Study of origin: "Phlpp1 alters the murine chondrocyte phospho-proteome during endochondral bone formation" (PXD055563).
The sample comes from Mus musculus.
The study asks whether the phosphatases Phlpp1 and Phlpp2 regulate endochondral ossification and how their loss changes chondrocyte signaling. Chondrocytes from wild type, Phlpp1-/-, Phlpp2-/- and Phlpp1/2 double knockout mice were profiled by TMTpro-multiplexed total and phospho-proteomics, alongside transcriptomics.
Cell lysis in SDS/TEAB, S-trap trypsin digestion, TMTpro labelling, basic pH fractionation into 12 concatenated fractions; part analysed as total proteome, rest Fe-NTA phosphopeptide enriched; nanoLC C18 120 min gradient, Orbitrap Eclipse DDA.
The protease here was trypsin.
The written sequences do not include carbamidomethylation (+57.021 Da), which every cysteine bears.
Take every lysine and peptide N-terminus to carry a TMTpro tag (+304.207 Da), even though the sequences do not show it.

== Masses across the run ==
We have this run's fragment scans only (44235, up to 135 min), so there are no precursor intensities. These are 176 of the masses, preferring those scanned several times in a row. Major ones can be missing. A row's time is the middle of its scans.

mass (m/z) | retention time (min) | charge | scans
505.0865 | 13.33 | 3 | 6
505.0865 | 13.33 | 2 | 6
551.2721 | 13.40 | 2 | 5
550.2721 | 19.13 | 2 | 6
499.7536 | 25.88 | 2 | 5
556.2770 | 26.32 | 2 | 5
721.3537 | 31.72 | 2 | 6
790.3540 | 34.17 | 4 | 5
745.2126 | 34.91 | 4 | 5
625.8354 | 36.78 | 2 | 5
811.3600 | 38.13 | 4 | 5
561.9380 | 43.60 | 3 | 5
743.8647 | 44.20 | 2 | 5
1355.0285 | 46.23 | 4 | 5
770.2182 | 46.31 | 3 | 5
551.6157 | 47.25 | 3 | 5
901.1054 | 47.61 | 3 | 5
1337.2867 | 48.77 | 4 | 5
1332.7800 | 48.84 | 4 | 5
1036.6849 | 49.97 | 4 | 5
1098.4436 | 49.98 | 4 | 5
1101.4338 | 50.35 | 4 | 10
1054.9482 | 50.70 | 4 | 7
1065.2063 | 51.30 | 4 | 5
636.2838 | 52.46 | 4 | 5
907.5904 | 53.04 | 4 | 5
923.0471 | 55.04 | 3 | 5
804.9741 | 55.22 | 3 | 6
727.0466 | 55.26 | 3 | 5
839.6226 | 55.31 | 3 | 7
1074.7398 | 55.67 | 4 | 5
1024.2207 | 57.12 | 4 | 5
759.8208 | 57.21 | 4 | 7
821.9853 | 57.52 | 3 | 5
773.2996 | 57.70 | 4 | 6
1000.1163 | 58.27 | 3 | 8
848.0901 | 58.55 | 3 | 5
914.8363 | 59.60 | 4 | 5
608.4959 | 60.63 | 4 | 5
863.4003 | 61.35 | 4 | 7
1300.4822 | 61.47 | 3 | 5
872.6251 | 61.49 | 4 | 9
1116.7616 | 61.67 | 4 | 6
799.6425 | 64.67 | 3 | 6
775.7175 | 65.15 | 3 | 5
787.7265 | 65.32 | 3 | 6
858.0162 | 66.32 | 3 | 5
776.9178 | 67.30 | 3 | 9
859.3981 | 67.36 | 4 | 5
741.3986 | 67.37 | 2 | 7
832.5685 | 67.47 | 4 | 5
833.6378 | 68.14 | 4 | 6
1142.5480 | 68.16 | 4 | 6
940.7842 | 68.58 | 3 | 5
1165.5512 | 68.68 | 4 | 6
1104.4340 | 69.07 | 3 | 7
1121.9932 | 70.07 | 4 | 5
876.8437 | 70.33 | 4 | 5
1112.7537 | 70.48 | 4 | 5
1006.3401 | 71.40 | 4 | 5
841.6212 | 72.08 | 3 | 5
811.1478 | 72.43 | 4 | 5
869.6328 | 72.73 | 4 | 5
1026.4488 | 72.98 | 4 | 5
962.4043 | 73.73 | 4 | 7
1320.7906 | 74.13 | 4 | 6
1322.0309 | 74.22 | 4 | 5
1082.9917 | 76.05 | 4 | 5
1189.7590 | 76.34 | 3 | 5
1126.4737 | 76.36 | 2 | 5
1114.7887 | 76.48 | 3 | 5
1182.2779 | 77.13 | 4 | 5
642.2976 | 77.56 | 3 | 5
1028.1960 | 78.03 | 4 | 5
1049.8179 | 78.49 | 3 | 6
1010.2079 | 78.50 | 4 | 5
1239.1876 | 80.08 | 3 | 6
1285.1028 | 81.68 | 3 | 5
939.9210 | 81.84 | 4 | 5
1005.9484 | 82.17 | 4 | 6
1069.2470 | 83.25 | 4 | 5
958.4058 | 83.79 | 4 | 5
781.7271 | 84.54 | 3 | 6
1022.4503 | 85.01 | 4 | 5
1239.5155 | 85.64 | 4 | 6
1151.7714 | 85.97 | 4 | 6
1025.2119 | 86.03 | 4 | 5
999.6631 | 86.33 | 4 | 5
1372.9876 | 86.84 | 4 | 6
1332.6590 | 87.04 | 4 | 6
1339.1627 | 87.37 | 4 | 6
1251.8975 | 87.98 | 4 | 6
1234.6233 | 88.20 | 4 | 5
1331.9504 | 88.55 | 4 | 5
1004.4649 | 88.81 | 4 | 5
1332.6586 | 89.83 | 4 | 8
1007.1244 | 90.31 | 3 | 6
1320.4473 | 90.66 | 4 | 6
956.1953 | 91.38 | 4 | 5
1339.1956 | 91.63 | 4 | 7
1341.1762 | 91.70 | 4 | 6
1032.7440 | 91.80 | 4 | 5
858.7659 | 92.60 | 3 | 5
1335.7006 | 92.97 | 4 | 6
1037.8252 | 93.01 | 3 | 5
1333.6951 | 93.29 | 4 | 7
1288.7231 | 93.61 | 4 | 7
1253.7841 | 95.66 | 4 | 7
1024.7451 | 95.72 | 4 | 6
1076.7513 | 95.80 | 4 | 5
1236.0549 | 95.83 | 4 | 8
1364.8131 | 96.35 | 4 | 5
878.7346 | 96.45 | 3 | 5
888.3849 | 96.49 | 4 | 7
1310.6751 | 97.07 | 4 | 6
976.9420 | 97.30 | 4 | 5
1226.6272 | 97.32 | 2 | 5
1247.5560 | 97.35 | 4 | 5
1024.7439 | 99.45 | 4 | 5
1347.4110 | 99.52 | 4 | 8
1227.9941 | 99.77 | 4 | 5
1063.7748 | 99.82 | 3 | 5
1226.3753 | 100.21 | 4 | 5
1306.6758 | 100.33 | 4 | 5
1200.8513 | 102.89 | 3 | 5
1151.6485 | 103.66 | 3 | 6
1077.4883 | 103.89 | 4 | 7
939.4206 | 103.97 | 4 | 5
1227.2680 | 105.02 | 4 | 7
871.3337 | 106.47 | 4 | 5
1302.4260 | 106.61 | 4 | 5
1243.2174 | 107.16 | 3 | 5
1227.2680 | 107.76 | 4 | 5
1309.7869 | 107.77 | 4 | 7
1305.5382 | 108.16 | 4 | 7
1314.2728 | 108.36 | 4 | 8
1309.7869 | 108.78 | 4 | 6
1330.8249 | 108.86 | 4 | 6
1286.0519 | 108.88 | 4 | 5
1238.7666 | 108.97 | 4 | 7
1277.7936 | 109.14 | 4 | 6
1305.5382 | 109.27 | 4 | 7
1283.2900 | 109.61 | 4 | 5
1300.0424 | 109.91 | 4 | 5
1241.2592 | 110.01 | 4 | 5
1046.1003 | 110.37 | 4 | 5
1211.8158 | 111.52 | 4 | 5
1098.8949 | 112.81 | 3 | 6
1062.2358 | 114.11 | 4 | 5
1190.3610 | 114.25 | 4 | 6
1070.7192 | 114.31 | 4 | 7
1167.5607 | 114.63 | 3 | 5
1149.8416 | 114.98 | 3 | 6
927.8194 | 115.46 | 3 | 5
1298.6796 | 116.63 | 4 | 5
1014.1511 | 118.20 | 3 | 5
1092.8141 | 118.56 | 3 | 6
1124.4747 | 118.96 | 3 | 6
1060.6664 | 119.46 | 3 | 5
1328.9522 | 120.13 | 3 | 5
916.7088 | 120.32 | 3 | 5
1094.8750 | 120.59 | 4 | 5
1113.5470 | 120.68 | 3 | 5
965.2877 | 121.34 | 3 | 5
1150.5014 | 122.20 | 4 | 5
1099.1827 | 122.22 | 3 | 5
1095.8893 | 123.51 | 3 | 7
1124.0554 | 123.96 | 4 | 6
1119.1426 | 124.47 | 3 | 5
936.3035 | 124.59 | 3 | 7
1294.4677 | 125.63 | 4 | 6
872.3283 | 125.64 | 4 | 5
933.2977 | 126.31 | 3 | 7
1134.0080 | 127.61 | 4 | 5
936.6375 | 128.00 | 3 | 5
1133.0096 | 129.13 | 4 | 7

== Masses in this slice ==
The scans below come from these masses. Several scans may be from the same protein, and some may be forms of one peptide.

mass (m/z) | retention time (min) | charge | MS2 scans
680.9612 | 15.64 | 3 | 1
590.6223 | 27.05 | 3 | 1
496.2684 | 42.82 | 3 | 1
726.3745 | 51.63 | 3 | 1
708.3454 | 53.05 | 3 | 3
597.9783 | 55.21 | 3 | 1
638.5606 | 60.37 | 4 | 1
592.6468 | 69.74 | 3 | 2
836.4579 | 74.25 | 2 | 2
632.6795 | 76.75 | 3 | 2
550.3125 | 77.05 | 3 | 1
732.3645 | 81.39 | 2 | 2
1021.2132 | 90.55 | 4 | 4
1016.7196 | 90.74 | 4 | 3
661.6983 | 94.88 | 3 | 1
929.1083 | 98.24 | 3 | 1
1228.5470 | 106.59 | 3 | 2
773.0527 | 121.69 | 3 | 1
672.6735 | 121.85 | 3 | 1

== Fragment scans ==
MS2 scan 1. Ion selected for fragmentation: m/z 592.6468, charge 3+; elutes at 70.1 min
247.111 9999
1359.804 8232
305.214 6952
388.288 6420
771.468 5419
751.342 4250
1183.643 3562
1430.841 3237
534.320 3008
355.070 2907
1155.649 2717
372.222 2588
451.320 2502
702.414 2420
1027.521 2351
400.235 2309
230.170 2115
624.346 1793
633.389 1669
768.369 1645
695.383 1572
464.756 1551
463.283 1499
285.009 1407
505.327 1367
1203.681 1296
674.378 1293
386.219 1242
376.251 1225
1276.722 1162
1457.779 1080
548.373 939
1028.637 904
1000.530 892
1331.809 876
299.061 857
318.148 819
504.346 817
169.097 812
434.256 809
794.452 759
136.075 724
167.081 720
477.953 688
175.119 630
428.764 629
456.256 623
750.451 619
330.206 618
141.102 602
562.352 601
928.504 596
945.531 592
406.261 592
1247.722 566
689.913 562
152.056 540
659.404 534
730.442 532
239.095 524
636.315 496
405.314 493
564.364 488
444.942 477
Ion assignments: [(247.111, "y2+"), (318.148, "y3+"), (750.451, "y4+"), (376.251, "b1+"), (463.283, "b2+"), (534.320, "b3+"), (633.389, "b4+"), (702.414, "b5-H3PO4+"), (928.504, "b7-H3PO4+"), (305.214, "whole tag")]
Likeliest peptide: ASAVS(ph)PEKAPM
Posterior probability: 99%

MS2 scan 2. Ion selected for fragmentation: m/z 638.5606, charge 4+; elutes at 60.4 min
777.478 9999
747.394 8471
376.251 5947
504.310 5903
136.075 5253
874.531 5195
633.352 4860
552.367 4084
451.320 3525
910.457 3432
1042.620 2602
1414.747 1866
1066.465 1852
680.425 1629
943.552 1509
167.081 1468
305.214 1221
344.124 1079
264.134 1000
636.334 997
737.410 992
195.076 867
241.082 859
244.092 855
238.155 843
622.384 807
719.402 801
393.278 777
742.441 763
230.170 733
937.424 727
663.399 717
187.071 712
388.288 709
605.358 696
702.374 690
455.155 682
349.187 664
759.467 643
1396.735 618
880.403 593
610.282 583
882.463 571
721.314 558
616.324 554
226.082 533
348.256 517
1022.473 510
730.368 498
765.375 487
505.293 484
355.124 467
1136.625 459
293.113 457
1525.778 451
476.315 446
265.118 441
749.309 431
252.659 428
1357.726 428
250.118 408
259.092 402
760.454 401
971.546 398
Ion assignments: [(451.320, "y1+"), (552.367, "y2+"), (680.425, "y3+"), (777.478, "y4+"), (874.531, "y5+"), (376.251, "b1+"), (504.310, "b2+"), (633.352, "b3+"), (747.394, "b4+"), (910.457, "b5+"), (663.399, "y3-NH3+"), (759.467, "y4-H2O+"), (760.454, "y4-NH3+"), (943.552, "y6-H3PO4+"), (1042.620, "y7-H3PO4+"), (1357.726, "y10-H3PO4+"), (1414.747, "y11-H3PO4+"), (616.324, "b3-NH3+"), (730.368, "b4-NH3+"), (1022.473, "b6-NH3+"), (348.256, "a1+"), (476.315, "a2+"), (605.358, "a3+"), (719.402, "a4+"), (882.463, "a5+"), (187.071, "internal EG"), (226.082, "internal EN-H2O"), (241.082, "internal EE-H2O"), (244.092, "internal EN"), (259.092, "internal EE"), (265.118, "internal YE-CO"), (293.113, "internal YE"), (136.075, "immonium Y"), (305.214, "whole tag")]
Likeliest peptide: AQENYEGGEEVS(ph)PPQTK
Posterior probability: 99%
Looks chimeric with: EAMEDGEIDGNK (3+), giving b2+ 505.293, y3+ 622.384, b3+ 636.334, y4+ 737.410, b4+ 765.375, b5+ 880.403, b6+ 937.424, b7+ 1066.465

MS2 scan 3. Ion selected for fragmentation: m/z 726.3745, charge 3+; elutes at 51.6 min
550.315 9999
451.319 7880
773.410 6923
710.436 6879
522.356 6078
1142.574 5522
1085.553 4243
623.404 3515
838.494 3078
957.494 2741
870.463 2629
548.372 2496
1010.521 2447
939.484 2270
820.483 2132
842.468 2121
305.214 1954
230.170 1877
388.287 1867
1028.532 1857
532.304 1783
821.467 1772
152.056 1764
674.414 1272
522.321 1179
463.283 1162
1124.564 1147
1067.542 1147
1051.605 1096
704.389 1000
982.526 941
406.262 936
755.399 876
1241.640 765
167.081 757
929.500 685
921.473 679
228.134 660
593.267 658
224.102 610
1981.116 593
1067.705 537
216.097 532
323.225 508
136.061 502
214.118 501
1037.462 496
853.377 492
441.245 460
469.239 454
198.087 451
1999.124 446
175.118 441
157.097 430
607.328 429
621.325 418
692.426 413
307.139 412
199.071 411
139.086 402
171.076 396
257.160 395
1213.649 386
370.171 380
Ion assignments: [(451.319, "y1+"), (522.356, "y2+"), (623.404, "y3+"), (710.436, "y4+"), (838.494, "y5+"), (1051.605, "y8+"), (406.262, "b1+"), (463.283, "b2+"), (550.315, "b3+"), (704.389, "b5+"), (692.426, "y4-H2O+"), (820.483, "y5-H2O+"), (821.467, "y5-NH3+"), (532.304, "b3-H2O+"), (773.410, "b6-H3PO4+"), (853.377, "b6-H2O+"), (870.463, "b7-H3PO4+"), (957.494, "b8-H3PO4+"), (1037.462, "b8-H2O+"), (1028.532, "b9-H3PO4+"), (1085.553, "b10-H3PO4+"), (1142.574, "b11-H3PO4+"), (1241.640, "b12-H3PO4+"), (522.321, "a3+"), (157.097, "internal GV"), (198.087, "internal QS-H2O"), (214.118, "internal GGV"), (216.097, "internal QS"), (228.134, "internal VQ"), (370.171, "internal PSAGG"), (469.239, "internal PSAGGV"), (305.214, "whole tag")]
Likeliest peptide: TGSPGS(ph)PSAGGVQSTAK
Posterior probability: 99%

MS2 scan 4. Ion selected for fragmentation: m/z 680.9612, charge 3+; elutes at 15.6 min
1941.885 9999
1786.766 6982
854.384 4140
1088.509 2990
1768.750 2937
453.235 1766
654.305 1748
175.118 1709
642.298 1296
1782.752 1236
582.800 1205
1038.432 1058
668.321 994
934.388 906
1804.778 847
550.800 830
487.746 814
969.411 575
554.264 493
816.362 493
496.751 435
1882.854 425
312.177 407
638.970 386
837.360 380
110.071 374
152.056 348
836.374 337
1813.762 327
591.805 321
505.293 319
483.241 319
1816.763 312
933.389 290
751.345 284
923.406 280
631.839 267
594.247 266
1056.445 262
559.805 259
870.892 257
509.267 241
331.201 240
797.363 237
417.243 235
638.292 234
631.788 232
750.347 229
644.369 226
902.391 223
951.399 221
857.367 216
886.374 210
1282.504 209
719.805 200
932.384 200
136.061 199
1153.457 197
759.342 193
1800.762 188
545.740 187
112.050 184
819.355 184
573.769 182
Ion assignments: [(175.118, "y1+"), (312.177, "y2+"), (483.241, "y4+"), (668.321, "y6+"), (797.363, "y7+"), (854.384, "y8+"), (969.411, "y9+"), (505.293, "b2+"), (331.201, "b3++"), (453.235, "b5++"), (594.247, "b7++"), (836.374, "y8-H2O+"), (837.360, "y8-NH3+"), (951.399, "y9-H2O+"), (1038.432, "y10-H3PO4+"), (1153.457, "y11-H3PO4+"), (1282.504, "y12-H3PO4+"), (719.805, "y13-H3PO4++"), (644.369, "b3-NH3+"), (487.746, "b6-H3PO4++"), (573.769, "b8-H3PO4++"), (638.292, "b9-H3PO4++"), (759.342, "b12-H3PO4++"), (816.362, "b13-H3PO4++"), (110.071, "immonium H")]
Likeliest peptide: AEREDS(ph)DGEGQGNHR
Posterior probability: 99%

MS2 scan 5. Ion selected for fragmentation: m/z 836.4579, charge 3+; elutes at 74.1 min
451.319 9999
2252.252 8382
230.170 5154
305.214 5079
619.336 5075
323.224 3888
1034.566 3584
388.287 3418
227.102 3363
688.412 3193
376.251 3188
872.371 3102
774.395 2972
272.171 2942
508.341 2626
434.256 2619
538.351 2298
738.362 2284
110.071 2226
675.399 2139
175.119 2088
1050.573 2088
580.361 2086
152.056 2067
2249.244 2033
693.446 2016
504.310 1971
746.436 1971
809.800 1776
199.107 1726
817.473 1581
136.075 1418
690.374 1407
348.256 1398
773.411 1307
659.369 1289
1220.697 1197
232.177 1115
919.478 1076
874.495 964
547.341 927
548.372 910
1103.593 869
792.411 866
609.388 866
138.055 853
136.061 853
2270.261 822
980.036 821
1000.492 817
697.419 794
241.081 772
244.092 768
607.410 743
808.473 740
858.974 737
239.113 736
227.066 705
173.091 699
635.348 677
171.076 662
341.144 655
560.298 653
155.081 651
Ion assignments: [(451.319, "y1+"), (580.361, "y2+"), (693.446, "y3+"), (808.473, "y4+"), (1034.566, "y6+"), (434.256, "b1+"), (547.341, "b2+"), (675.399, "b3+"), (746.436, "b4+"), (817.473, "b5+"), (874.495, "b6+"), (1103.593, "y7-H3PO4+"), (688.412, "b8-H3PO4++"), (858.974, "b11-H3PO4++"), (980.036, "b13-H3PO4++"), (305.214, "whole tag")]
Likeliest peptide: ELQAAGKS(ph)PEDLEK
Posterior probability: 99%

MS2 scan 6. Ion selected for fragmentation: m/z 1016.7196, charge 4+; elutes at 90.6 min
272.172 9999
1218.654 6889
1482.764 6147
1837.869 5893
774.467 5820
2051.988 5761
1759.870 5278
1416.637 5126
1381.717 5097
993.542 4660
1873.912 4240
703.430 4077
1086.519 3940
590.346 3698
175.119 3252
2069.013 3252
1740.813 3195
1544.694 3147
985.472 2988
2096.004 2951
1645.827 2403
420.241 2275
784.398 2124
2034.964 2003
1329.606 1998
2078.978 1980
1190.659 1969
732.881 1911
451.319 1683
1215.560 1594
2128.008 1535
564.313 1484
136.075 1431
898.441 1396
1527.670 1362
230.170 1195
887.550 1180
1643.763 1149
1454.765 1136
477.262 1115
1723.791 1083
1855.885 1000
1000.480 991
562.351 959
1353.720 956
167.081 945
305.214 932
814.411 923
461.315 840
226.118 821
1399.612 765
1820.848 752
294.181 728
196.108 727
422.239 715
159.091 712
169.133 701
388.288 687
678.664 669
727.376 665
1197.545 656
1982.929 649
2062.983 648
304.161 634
Ion assignments: [(175.119, "y1+"), (304.161, "y2+"), (564.313, "y4+"), (727.376, "y5+"), (784.398, "y6+"), (898.441, "y7+"), (985.472, "y8+"), (1086.519, "y9+"), (1215.560, "y10+"), (1329.606, "y11+"), (1416.637, "y12+"), (1544.694, "y13+"), (1643.763, "y14+"), (1740.813, "y15+"), (1837.869, "y16+"), (461.315, "b1+"), (993.542, "b6+"), (1218.654, "b8+"), (1381.717, "b9+"), (1482.764, "b10+"), (1645.827, "b11+"), (1759.870, "b12+"), (1873.912, "b13+"), (1197.545, "y10-H2O+"), (1399.612, "y12-NH3+"), (1527.670, "y13-NH3+"), (1723.791, "y15-NH3+"), (1820.848, "y16-NH3+"), (732.881, "b10-H2O++"), (814.411, "b11-H2O++"), (1190.659, "a8+"), (1353.720, "a9+"), (1454.765, "a10+"), (226.118, "internal PQ"), (294.181, "internal PPV"), (422.239, "internal PPVQ"), (136.075, "immonium Y"), (159.091, "immonium W"), (305.214, "whole tag")]
Likeliest peptide: RPYTGNPQYTYNNWS(ph)PPVQSNETSNGYFLER
Posterior probability: 99%

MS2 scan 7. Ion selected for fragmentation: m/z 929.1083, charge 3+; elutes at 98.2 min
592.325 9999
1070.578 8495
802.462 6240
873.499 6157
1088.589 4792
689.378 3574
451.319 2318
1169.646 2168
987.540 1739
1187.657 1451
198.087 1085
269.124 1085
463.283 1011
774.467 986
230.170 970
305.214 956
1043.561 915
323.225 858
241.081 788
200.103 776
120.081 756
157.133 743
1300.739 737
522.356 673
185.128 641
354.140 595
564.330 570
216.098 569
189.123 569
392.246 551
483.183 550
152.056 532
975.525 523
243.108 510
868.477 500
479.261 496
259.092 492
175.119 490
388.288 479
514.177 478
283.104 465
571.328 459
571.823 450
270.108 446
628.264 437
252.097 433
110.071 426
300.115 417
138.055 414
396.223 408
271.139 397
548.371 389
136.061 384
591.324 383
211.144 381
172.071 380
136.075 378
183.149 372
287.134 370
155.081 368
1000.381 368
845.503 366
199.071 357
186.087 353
Ion assignments: [(189.123, "y2+"), (392.246, "b1+"), (463.283, "b2+"), (592.325, "b3+"), (689.378, "b4+"), (802.462, "b5+"), (873.499, "b6+"), (987.540, "b7+"), (1088.589, "b8+"), (1187.657, "b9+"), (1300.739, "b10+"), (1070.578, "b8-H2O+"), (1169.646, "b9-H2O+"), (564.330, "a3+"), (774.467, "a5+"), (845.503, "a6+"), (157.133, "internal LA-CO"), (172.071, "internal GN"), (183.149, "internal PL-CO"), (185.128, "internal LA"), (186.087, "internal AN"), (198.087, "internal NT-H2O"), (200.103, "internal AQ"), (211.144, "internal PL"), (216.098, "internal NT"), (241.081, "internal EE-H2O"), (243.108, "internal GNA"), (259.092, "internal EE"), (269.124, "internal ANT-H2O"), (271.139, "internal AQA"), (287.134, "internal ANT"), (396.223, "internal PLAN"), (305.214, "whole tag")]
Likeliest peptide: SAEPLANTVLAS(ph)ETEEEGNAQALG
Posterior probability: 60%
Could also be: SAEPLANTVLASET(ph)EEEGNAQALG, 30%
The site of the modification is ambiguous.

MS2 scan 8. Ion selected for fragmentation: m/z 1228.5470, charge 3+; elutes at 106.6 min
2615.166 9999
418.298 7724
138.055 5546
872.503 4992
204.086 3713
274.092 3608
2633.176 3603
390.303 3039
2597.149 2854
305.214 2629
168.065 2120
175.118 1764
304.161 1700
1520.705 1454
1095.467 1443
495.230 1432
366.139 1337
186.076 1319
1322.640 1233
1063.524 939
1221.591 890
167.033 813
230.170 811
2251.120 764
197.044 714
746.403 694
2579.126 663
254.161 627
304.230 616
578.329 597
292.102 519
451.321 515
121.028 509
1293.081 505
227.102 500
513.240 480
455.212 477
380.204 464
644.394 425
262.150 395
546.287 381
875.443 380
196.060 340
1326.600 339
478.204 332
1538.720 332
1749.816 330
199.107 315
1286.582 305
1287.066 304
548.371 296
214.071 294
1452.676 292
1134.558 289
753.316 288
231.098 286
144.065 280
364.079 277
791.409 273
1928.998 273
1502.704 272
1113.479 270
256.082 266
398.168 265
Ion assignments: [(175.118, "y1+"), (304.161, "y2+"), (546.287, "y4+"), (746.403, "y6+"), (875.443, "y7+"), (1063.524, "y9+"), (1134.558, "y10+"), (1221.591, "y11+"), (1322.640, "y12+"), (418.298, "b1+"), (644.394, "b3+"), (872.503, "b5+"), (1520.705, "y14-H3PO4+"), (390.303, "a1+"), (455.212, "internal PELD"), (305.214, "whole tag")]
Likeliest peptide: LPELDPRGS(ph)DEENLDS(ph)ETSASTESLLEER at M+1
Posterior probability: 90%

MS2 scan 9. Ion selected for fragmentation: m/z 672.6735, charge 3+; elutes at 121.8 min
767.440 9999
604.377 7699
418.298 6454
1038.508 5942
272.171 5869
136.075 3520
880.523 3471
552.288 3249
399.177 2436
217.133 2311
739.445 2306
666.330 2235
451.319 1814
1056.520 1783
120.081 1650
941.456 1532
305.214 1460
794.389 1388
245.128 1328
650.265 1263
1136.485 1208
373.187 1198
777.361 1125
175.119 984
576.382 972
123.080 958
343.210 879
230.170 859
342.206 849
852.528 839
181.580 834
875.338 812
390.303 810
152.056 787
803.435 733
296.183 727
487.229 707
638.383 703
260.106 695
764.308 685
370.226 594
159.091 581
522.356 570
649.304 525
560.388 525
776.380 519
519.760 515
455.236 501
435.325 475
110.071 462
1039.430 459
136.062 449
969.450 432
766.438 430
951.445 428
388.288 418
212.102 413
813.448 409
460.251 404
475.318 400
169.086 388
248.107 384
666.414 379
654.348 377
Ion assignments: [(175.119, "y1+"), (272.171, "y2+"), (650.265, "y5+"), (764.308, "y6+"), (1039.430, "y8+"), (1136.485, "y9+"), (418.298, "b1+"), (604.377, "b2+"), (767.440, "b3+"), (880.523, "b4+"), (455.236, "y4-H3PO4+"), (552.288, "y5-H3PO4+"), (666.330, "y6-H3PO4+"), (794.389, "y7-H3PO4+"), (875.338, "y7-NH3+"), (941.456, "y8-H3PO4+"), (1038.508, "y9-H3PO4+"), (519.760, "y9-H3PO4++"), (390.303, "a1+"), (576.382, "a2+"), (739.445, "a3+"), (852.528, "a4+"), (212.102, "internal NP"), (217.133, "internal PF-CO"), (245.128, "internal PF"), (373.187, "internal PFQ"), (487.229, "internal PFQN"), (120.081, "immonium F"), (136.075, "immonium Y"), (159.091, "immonium W"), (305.214, "whole tag")]
Likeliest peptide: LWYLPFQNPNS(ph)PR
Posterior probability: 99%

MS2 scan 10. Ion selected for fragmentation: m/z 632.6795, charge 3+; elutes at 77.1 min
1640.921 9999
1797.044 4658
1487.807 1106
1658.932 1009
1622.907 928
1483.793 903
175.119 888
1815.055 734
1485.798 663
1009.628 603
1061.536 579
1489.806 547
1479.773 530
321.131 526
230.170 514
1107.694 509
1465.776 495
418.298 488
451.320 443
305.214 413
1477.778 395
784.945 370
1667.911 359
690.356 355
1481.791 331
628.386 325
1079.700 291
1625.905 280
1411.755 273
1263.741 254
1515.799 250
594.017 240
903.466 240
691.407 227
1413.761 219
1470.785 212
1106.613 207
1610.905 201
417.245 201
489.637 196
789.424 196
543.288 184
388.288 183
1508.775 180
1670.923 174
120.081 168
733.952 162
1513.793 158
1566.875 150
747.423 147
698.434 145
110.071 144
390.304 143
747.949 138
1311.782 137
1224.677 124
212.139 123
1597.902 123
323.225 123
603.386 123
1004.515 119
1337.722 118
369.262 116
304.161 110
Ion assignments: [(175.119, "y1+"), (304.161, "y2+"), (417.245, "y3+"), (369.262, "b1++"), (1009.628, "b4+"), (628.386, "b6++"), (1479.773, "b8+"), (543.288, "y5-H3PO4+"), (690.356, "y6-H3PO4+"), (789.424, "y7-H3PO4+"), (903.466, "y8-H3PO4+"), (1004.515, "y9-H3PO4+"), (1061.536, "y10-H3PO4+"), (691.407, "b8-H3PO4++"), (747.949, "b9-H3PO4++"), (120.081, "immonium F"), (305.214, "whole tag")]
Likeliest peptide: KGTNVFGS(ph)LER
Posterior probability: 99%

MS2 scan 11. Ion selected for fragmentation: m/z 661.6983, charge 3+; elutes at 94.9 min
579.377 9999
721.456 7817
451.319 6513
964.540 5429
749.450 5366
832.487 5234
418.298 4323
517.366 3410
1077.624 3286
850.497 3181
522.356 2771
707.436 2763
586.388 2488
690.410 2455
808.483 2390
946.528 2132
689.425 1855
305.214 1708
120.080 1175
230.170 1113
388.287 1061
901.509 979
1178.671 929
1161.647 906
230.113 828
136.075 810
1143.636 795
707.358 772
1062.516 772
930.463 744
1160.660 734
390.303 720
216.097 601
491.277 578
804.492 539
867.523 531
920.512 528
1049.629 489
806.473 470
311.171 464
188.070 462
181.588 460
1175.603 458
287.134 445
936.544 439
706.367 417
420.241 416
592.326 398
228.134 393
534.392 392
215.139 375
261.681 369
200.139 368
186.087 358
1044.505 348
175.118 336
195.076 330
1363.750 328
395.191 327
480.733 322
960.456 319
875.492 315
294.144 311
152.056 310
Ion assignments: [(451.319, "y1+"), (522.356, "y2+"), (261.681, "y2++"), (579.377, "y3+"), (707.436, "y4+"), (808.483, "y5+"), (418.298, "b1+"), (517.366, "b2+"), (1062.516, "b6+"), (1175.603, "b7+"), (689.425, "y4-H2O+"), (690.410, "y4-NH3+"), (586.388, "b3-H3PO4+"), (749.450, "b4-H3PO4+"), (850.497, "b5-H3PO4+"), (930.463, "b5-H2O+"), (964.540, "b6-H3PO4+"), (1044.505, "b6-H2O+"), (1077.624, "b7-H3PO4+"), (1178.671, "b8-H3PO4+"), (1363.750, "b10-H3PO4+"), (390.303, "a1+"), (186.087, "internal QG"), (200.139, "internal NL-CO"), (215.139, "internal LT"), (216.097, "internal TN"), (228.134, "internal NL"), (230.113, "internal TQ"), (287.134, "internal TQG"), (136.075, "immonium Y"), (305.214, "whole tag")]
Likeliest peptide: LVS(ph)YTNLTQGAK
Posterior probability: 99%

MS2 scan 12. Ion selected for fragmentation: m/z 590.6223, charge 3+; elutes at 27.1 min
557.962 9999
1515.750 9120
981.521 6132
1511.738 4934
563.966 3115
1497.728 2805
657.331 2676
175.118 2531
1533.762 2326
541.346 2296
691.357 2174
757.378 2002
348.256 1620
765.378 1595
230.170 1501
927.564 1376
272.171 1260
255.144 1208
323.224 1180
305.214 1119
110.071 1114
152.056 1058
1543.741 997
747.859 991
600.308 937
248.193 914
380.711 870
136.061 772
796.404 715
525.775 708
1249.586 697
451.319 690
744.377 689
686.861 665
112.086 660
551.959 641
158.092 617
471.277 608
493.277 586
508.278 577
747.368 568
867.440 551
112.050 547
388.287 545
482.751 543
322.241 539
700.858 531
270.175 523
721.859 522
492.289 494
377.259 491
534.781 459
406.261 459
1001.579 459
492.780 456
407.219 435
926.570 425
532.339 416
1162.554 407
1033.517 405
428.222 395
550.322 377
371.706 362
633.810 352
Ion assignments: [(175.118, "y1+"), (272.171, "y2+"), (600.308, "y6+"), (657.331, "y7+"), (407.219, "y8++"), (981.521, "y10+"), (406.261, "b1+"), (158.092, "y1-NH3+"), (255.144, "y2-NH3+"), (796.404, "y8-NH3+"), (867.440, "y9-NH3+"), (482.751, "y10-NH3++"), (525.775, "y11-H3PO4++"), (633.810, "y13-H3PO4++"), (691.357, "b4-H3PO4+"), (508.278, "b7-H3PO4++"), (1249.586, "b9-H2O+"), (700.858, "b12-H3PO4++"), (557.962, "precursor-H3PO4+++"), (112.086, "immonium R-NH3"), (305.214, "whole tag")]
Likeliest peptide: TSES(ph)PARGPSGSPR
Posterior probability: 80%
Could also be: TS(ph)ESPARGPSGSPR, 15%
The site of the modification is ambiguous.

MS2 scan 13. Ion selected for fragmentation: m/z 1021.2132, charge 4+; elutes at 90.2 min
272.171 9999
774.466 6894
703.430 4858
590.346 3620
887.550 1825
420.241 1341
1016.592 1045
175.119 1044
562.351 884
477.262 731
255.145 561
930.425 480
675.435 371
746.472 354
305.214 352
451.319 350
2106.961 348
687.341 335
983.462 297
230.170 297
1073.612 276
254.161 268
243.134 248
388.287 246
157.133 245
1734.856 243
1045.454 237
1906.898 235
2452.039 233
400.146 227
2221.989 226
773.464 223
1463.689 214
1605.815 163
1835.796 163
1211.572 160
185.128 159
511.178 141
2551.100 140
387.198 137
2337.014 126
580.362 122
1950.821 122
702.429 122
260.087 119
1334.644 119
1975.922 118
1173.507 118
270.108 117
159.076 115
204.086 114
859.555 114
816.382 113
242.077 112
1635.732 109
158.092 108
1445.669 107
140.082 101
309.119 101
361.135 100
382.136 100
Ion assignments: [(175.119, "y1+"), (272.171, "y2+"), (387.198, "y3+"), (687.341, "y6+"), (816.382, "y7+"), (930.425, "y8+"), (1045.454, "y9+"), (1173.507, "y10+"), (1605.815, "y11+"), (1734.856, "y12+"), (1906.898, "y14+"), (420.241, "b1+"), (477.262, "b2+"), (590.346, "b3+"), (703.430, "b4+"), (774.466, "b5+"), (887.550, "b6+"), (1016.592, "b7+"), (1073.612, "b8+"), (158.092, "y1-NH3+"), (254.161, "y2-H2O+"), (255.145, "y2-NH3+"), (1975.922, "y15-H3PO4+"), (2106.961, "y16-H3PO4+"), (2221.989, "y17-H3PO4+"), (2337.014, "y18-H3PO4+"), (2452.039, "y19-H3PO4+"), (2551.100, "y20-H3PO4+"), (562.351, "a3+"), (675.435, "a4+"), (746.472, "a5+"), (859.555, "a6+"), (157.133, "internal LA-CO"), (159.076, "internal GT"), (185.128, "internal LA"), (242.077, "internal GSD-H2O"), (243.134, "internal IE"), (260.087, "internal GSD"), (361.135, "internal TGSD"), (305.214, "whole tag")]
Likeliest peptide: N(deam)GILAIEGTGSDVDDDMS(ph)GDEKQDNESNVDPR
Posterior probability: 90%

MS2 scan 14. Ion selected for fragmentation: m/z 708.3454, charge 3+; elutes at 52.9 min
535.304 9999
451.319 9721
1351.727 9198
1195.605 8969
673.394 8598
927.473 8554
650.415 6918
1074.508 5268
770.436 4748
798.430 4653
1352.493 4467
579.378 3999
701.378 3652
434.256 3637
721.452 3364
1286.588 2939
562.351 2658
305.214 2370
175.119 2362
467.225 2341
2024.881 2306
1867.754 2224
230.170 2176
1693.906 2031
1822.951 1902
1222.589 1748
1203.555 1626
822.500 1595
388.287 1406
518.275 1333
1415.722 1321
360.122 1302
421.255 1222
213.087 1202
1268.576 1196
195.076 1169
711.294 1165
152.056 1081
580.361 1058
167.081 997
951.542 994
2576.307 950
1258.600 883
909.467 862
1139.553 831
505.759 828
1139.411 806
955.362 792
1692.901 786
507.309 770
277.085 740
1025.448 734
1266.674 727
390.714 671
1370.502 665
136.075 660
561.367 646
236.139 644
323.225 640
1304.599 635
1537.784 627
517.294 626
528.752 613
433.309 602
Ion assignments: [(451.319, "y1+"), (579.378, "y2+"), (650.415, "y3+"), (721.452, "y4+"), (822.500, "y5+"), (951.542, "y6+"), (434.256, "b1+"), (535.304, "b2+"), (1025.448, "b6+"), (433.309, "y1-H2O+"), (561.367, "y2-H2O+"), (562.351, "y2-NH3+"), (517.294, "b2-H2O+"), (701.378, "b4-H3PO4+"), (798.430, "b5-H3PO4+"), (927.473, "b6-H3PO4+"), (1074.508, "b7-H3PO4+"), (1203.555, "b8-H3PO4+"), (1304.599, "b9-H3PO4+"), (507.309, "a2+"), (277.085, "internal EM(ox)"), (305.214, "whole tag")]
Likeliest peptide: ETPS(ph)PEM(ox)ETAAQK
Posterior probability: 99%

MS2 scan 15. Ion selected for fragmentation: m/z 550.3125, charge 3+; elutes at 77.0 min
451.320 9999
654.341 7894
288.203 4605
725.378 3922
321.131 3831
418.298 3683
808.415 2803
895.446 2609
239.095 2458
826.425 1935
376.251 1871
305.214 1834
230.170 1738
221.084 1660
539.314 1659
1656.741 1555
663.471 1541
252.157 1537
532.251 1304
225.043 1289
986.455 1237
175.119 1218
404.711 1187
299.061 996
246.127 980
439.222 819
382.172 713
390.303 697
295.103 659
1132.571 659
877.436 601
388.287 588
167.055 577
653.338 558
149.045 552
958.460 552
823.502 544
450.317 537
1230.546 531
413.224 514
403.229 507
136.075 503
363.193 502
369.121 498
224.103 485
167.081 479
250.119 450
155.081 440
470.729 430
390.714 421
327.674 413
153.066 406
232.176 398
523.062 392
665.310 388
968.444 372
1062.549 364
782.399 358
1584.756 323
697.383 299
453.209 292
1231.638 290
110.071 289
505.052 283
Ion assignments: [(451.320, "y1+"), (663.471, "y3+"), (823.502, "y4+"), (376.251, "b1+"), (539.314, "b2+"), (654.341, "b3+"), (725.378, "b4+"), (826.425, "b5+"), (986.455, "b6+"), (808.415, "b5-H2O+"), (968.444, "b6-H2O+"), (697.383, "a4+"), (958.460, "a6+"), (136.075, "immonium Y"), (305.214, "whole tag")]
Likeliest peptide: AYDATCLVK
Posterior probability: 99%

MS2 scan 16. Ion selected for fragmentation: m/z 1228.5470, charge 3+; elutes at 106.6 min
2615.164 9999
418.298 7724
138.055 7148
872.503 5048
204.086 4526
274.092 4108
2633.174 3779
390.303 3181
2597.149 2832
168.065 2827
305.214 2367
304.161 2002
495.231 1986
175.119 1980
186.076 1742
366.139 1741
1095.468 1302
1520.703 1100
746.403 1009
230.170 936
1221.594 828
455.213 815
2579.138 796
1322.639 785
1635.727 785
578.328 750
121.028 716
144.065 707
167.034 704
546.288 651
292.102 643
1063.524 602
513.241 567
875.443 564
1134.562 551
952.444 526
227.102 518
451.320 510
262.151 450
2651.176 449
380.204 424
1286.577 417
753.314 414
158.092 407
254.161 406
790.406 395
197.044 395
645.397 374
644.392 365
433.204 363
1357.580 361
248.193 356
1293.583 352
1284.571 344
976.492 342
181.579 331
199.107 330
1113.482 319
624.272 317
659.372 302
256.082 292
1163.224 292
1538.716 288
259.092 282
Ion assignments: [(175.119, "y1+"), (304.161, "y2+"), (433.204, "y3+"), (546.288, "y4+"), (659.372, "y5+"), (746.403, "y6+"), (875.443, "y7+"), (976.492, "y8+"), (1063.524, "y9+"), (1134.562, "y10+"), (1221.594, "y11+"), (1322.639, "y12+"), (418.298, "b1+"), (644.392, "b3+"), (872.503, "b5+"), (158.092, "y1-NH3+"), (1520.703, "y14-H3PO4+"), (1635.727, "y15-H3PO4+"), (390.303, "a1+"), (455.213, "internal PELD"), (305.214, "whole tag"), (645.397, "b3+ isotope")]
Likeliest peptide: LPELDPRGS(ph)DEENLDS(ph)ETSASTESLLEER at M+1
Posterior probability: 95%

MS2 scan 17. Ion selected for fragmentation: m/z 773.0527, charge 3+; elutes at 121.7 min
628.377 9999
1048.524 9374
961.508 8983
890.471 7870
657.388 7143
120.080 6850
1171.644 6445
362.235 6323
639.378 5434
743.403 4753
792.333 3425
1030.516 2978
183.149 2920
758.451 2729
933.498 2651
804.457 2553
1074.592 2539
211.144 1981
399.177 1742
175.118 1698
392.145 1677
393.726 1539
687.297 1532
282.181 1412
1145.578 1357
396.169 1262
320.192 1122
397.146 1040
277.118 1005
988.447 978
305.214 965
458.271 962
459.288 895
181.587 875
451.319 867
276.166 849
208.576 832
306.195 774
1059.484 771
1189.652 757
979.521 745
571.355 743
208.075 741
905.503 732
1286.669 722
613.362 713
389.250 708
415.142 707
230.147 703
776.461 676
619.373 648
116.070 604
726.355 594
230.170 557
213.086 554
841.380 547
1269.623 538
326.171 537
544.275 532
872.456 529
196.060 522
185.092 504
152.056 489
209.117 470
Ion assignments: [(175.118, "y1+"), (276.166, "y2+"), (389.250, "y3+"), (726.355, "y6+"), (841.380, "y7+"), (988.447, "y8+"), (1059.484, "y9+"), (1269.623, "y11+"), (362.235, "b1+"), (459.288, "b2+"), (657.388, "b4+"), (804.457, "b5+"), (933.498, "b6+"), (1048.524, "b7+"), (1145.578, "b8+"), (458.271, "y4-H3PO4+"), (571.355, "y5-H3PO4+"), (628.377, "y6-H3PO4+"), (743.403, "y7-H3PO4+"), (890.471, "y8-H3PO4+"), (961.508, "y9-H3PO4+"), (1074.592, "y10-H3PO4+"), (1171.644, "y11-H3PO4+"), (1286.669, "y12-H3PO4+"), (639.378, "b4-H2O+"), (1030.516, "b7-H2O+"), (776.461, "a5+"), (905.503, "a6+"), (183.149, "internal PL-CO"), (185.092, "internal DP-CO"), (211.144, "internal PL"), (213.086, "internal DP"), (277.118, "internal FE"), (282.181, "internal PLA"), (326.171, "internal DPL"), (392.145, "internal FED"), (544.275, "internal PLAFD"), (687.297, "internal PPTFED"), (120.080, "immonium F"), (305.214, "whole tag")]
Likeliest peptide: GPPTFEDPLAFDGLS(ph)LTR
Posterior probability: 98%

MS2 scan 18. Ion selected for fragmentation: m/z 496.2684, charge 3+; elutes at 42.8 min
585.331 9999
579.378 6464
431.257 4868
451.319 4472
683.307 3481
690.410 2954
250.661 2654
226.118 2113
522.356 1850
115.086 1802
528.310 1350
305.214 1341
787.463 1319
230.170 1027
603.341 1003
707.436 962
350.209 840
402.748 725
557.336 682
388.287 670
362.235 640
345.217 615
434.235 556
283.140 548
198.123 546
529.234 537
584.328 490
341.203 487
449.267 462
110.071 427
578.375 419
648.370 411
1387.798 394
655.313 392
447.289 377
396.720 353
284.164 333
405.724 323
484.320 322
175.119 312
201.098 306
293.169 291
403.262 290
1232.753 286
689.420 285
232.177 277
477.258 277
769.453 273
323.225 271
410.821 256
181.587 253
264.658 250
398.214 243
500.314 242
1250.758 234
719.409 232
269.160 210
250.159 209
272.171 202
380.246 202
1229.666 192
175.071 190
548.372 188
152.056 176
Ion assignments: [(451.319, "y1+"), (522.356, "y2+"), (579.378, "y3+"), (707.436, "y4+"), (402.748, "y5++"), (431.257, "y6++"), (362.235, "b1+"), (529.234, "b2+"), (683.307, "b4+"), (690.410, "y4-NH3+"), (787.463, "y5-NH3+"), (528.310, "b3-H3PO4+"), (585.331, "b4-H3PO4+"), (655.313, "a4+"), (198.123, "internal PQ-CO"), (226.118, "internal PQ"), (283.140, "internal GPQ"), (305.214, "whole tag")]
Likeliest peptide: GS(ph)PGPQGAK
Posterior probability: 99%

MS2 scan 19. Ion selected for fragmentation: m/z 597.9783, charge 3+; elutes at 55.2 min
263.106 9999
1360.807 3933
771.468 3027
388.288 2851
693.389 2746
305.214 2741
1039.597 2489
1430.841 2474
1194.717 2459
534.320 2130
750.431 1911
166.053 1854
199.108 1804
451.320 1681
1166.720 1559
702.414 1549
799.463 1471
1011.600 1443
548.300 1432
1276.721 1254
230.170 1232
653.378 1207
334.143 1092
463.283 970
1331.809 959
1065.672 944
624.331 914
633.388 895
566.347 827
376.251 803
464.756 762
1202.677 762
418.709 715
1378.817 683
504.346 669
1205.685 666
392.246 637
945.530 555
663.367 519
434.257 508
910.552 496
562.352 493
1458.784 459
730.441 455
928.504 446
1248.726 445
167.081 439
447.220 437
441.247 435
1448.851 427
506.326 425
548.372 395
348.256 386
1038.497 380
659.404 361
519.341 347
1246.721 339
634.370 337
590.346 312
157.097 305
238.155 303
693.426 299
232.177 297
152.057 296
Against scan 1, the neutral mass is about 15.99 Da heavier. Shared peaks include that scan's b1+, b2+, b3+ and b4+. Shifted by that mass: that scan's y2+ to 263.106, y3+ to 334.143.
Ion assignments: [(166.053, "y1+"), (263.106, "y2+"), (334.143, "y3+"), (376.251, "b1+"), (463.283, "b2+"), (534.320, "b3+"), (633.388, "b4+"), (1458.784, "b8+"), (199.108, "y2-CH4SO+"), (702.414, "b5-H3PO4+"), (799.463, "b6-H3PO4+"), (928.504, "b7-H3PO4+"), (1360.807, "b8-H3PO4+"), (348.256, "a1+"), (506.326, "a3+"), (659.404, "internal PEK"), (730.441, "internal PEKA"), (305.214, "whole tag")]
Likeliest peptide: ASAVS(ph)PEKAPM(ox)
Posterior probability: 99%

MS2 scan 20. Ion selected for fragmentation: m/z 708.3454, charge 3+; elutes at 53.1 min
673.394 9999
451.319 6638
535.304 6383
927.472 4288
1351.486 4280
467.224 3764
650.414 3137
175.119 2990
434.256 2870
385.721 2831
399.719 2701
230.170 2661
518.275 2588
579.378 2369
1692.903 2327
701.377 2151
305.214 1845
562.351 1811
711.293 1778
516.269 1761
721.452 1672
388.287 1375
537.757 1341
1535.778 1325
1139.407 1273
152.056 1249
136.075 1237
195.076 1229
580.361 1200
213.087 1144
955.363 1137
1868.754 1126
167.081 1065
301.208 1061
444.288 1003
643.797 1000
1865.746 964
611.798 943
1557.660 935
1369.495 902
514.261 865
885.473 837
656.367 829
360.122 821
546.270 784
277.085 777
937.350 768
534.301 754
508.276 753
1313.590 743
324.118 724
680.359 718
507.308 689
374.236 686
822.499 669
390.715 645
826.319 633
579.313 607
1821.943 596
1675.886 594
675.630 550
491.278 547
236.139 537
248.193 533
The same precursor as scan 14 and at about the same time. Shared peaks include scan 14's b1+, b2+, y1+, y2+, y3+, y4+ and y5+.
Ion assignments: [(451.319, "y1+"), (579.378, "y2+"), (650.414, "y3+"), (721.452, "y4+"), (822.499, "y5+"), (434.256, "b1+"), (535.304, "b2+"), (562.351, "y2-NH3+"), (701.377, "b4-H3PO4+"), (927.472, "b6-H3PO4+"), (507.308, "a2+"), (305.214, "whole tag")]
Likeliest peptide: ETPS(ph)PEM(ox)ETAAQK
Posterior probability: 99%

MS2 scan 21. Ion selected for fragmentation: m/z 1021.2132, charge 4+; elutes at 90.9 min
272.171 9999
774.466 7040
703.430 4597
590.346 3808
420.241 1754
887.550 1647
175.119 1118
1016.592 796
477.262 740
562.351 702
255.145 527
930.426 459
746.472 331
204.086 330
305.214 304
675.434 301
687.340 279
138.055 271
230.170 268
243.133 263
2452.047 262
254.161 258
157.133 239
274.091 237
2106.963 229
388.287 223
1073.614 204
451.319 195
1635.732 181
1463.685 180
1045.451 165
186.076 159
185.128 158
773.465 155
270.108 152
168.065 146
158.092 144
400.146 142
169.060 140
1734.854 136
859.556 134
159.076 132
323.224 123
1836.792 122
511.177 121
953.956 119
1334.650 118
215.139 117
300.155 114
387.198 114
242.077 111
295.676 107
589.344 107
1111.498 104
Same precursor as scan 13. A modification may sit on another residue here, which would move the fragments between the two sites. Shared peaks include that scan's b8+, y1+, y2+, y3+, y6+, y8+, y9+ and y12+.
Ion assignments: [(175.119, "y1+"), (272.171, "y2+"), (387.198, "y3+"), (687.340, "y6+"), (930.426, "y8+"), (1045.451, "y9+"), (1734.854, "y12+"), (953.956, "y14++"), (420.241, "b1+"), (477.262, "b2+"), (590.346, "b3+"), (703.430, "b4+"), (774.466, "b5+"), (887.550, "b6+"), (1016.592, "b7+"), (1073.614, "b8+"), (158.092, "y1-NH3+"), (254.161, "y2-H2O+"), (255.145, "y2-NH3+"), (2106.963, "y16-H2O+"), (1111.498, "y17-H2O++"), (2452.047, "y19-H2O+"), (562.351, "a3+"), (675.434, "a4+"), (746.472, "a5+"), (859.556, "a6+"), (157.133, "internal LA-CO"), (185.128, "internal LA"), (215.139, "internal IE-CO"), (243.133, "internal IE"), (300.155, "internal IEG"), (305.214, "whole tag")]
Likeliest peptide: N(deam)GILAIEGT(ph)GSDVDDDMSGDEKQDNESNVDPR
Posterior probability: 90%

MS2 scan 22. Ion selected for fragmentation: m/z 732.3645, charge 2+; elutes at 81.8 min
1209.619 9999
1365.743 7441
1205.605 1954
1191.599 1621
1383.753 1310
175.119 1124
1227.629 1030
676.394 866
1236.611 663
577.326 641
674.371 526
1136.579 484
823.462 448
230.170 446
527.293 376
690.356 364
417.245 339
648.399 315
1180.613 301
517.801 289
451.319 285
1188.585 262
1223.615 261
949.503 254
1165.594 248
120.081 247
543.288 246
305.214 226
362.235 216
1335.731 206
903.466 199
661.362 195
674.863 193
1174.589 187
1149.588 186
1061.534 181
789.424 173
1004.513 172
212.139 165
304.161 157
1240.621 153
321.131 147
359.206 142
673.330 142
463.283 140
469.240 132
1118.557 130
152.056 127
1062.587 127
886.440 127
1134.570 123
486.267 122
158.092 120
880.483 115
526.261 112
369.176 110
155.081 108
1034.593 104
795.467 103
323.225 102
Relative to scan 10, the neutral mass is about 432.30 Da lighter. The peaks in common include scan 10's y1+, y2+ and y3+. Shifted by that mass: that scan's b4+ to 577.326 (b3+ here).
Ion assignments: [(175.119, "y1+"), (304.161, "y2+"), (417.245, "y3+"), (362.235, "b1+"), (463.283, "b2+"), (577.326, "b3+"), (676.394, "b4+"), (823.462, "b5+"), (880.483, "b6+"), (158.092, "y1-NH3+"), (486.267, "y4-H3PO4+"), (543.288, "y5-H3PO4+"), (690.356, "y6-H3PO4+"), (789.424, "y7-H3PO4+"), (903.466, "y8-H3PO4+"), (1004.513, "y9-H3PO4+"), (949.503, "b7-H3PO4+"), (1062.587, "b8-H3PO4+"), (648.399, "a4+"), (795.467, "a5+"), (120.081, "immonium F"), (305.214, "whole tag")]
Likeliest peptide: GTNVFGS(ph)LER
Posterior probability: 99%

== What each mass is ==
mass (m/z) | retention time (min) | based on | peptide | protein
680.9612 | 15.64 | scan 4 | AEREDS(ph)DGEGQGNHR | a variant or close relative of Slc12a4
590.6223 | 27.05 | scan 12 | TSES(ph)PARGPSGSPR (site uncertain) | Dync1li2
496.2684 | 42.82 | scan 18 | GS(ph)PGPQGAK | Tcof1
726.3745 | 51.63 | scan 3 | TGSPGS(ph)PSAGGVQSTAK | Dync1li2
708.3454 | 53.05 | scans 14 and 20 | ETPS(ph)PEM(ox)ETAAQK | Myo9b
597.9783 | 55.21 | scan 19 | ASAVS(ph)PEKAPM(ox) | Tcof1
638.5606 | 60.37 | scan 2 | AQENYEGGEEVS(ph)PPQTK | Usp9x
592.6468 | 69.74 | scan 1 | ASAVS(ph)PEKAPM | Tcof1
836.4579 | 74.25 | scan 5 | ELQAAGKS(ph)PEDLEK | Gpi
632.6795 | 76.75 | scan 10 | KGTNVFGS(ph)LER | Melk
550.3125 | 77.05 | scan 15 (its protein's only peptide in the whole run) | AYDATCLVK | Esd (rests on one peptide)
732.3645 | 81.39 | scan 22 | GTNVFGS(ph)LER | Melk
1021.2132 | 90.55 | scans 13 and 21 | N(deam)GILAIEGTGSDVDDDMS(ph)GDEKQDNESNVDPR | Usp9x
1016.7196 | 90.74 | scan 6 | RPYTGNPQYTYNNWS(ph)PPVQSNETSNGYFLER | Usp9x
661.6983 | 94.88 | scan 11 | LVS(ph)YTNLTQGAK | Slc12a4
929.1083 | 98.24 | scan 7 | SAEPLANTVLAS(ph)ETEEEGNAQALG (site uncertain) | Tcof1
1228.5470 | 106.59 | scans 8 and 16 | LPELDPRGS(ph)DEENLDS(ph)ETSASTESLLEER at M+1 | Myo9b
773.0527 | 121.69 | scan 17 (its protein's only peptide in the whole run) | GPPTFEDPLAFDGLS(ph)LTR | Evi5l (rests on one peptide)
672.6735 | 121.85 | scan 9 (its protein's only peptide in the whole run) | LWYLPFQNPNS(ph)PR | Atxn7l3 (rests on one peptide)

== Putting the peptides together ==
- Scans 1, 7, 18 and 19: 3 peptides of Treacle protein (Tcof1, O08784). These scans cover residues 158-181, 1212-1222 and 1241-1249 of its 1320 residues.
- Scans 2, 6, 13 and 21: 3 peptides of Ubiquitin carboxyl-terminal hydrolase 9X (Usp9x, P70398). These scans cover residues 1583-1614, 2429-2459 and 2536-2552 of its 2559 residues.
- Scans 3 and 12: 2 peptides of Cytoplasmic dynein 1 light intermediate chain 2 (Dync1li2, Q6PDL0). These scans cover residues 380-393 and 441-457 of its 492 residues.
- Scans 4 and 11: 2 peptides of Solute carrier family 12 member 4 (Slc12a4, Q9JIS8) or of its close relatives.
- Scans 8, 14, 16 and 20: 2 peptides of Unconventional myosin-IXb (Myo9b, Q9QY06). These scans cover residues 1110-1122 and 1941-1969 of its 2114 residues.
- Scans 10 and 22: 2 peptides of Maternal embryonic leucine zipper kinase (Melk, Q61846). These scans cover residues 514-524 of its 643 residues.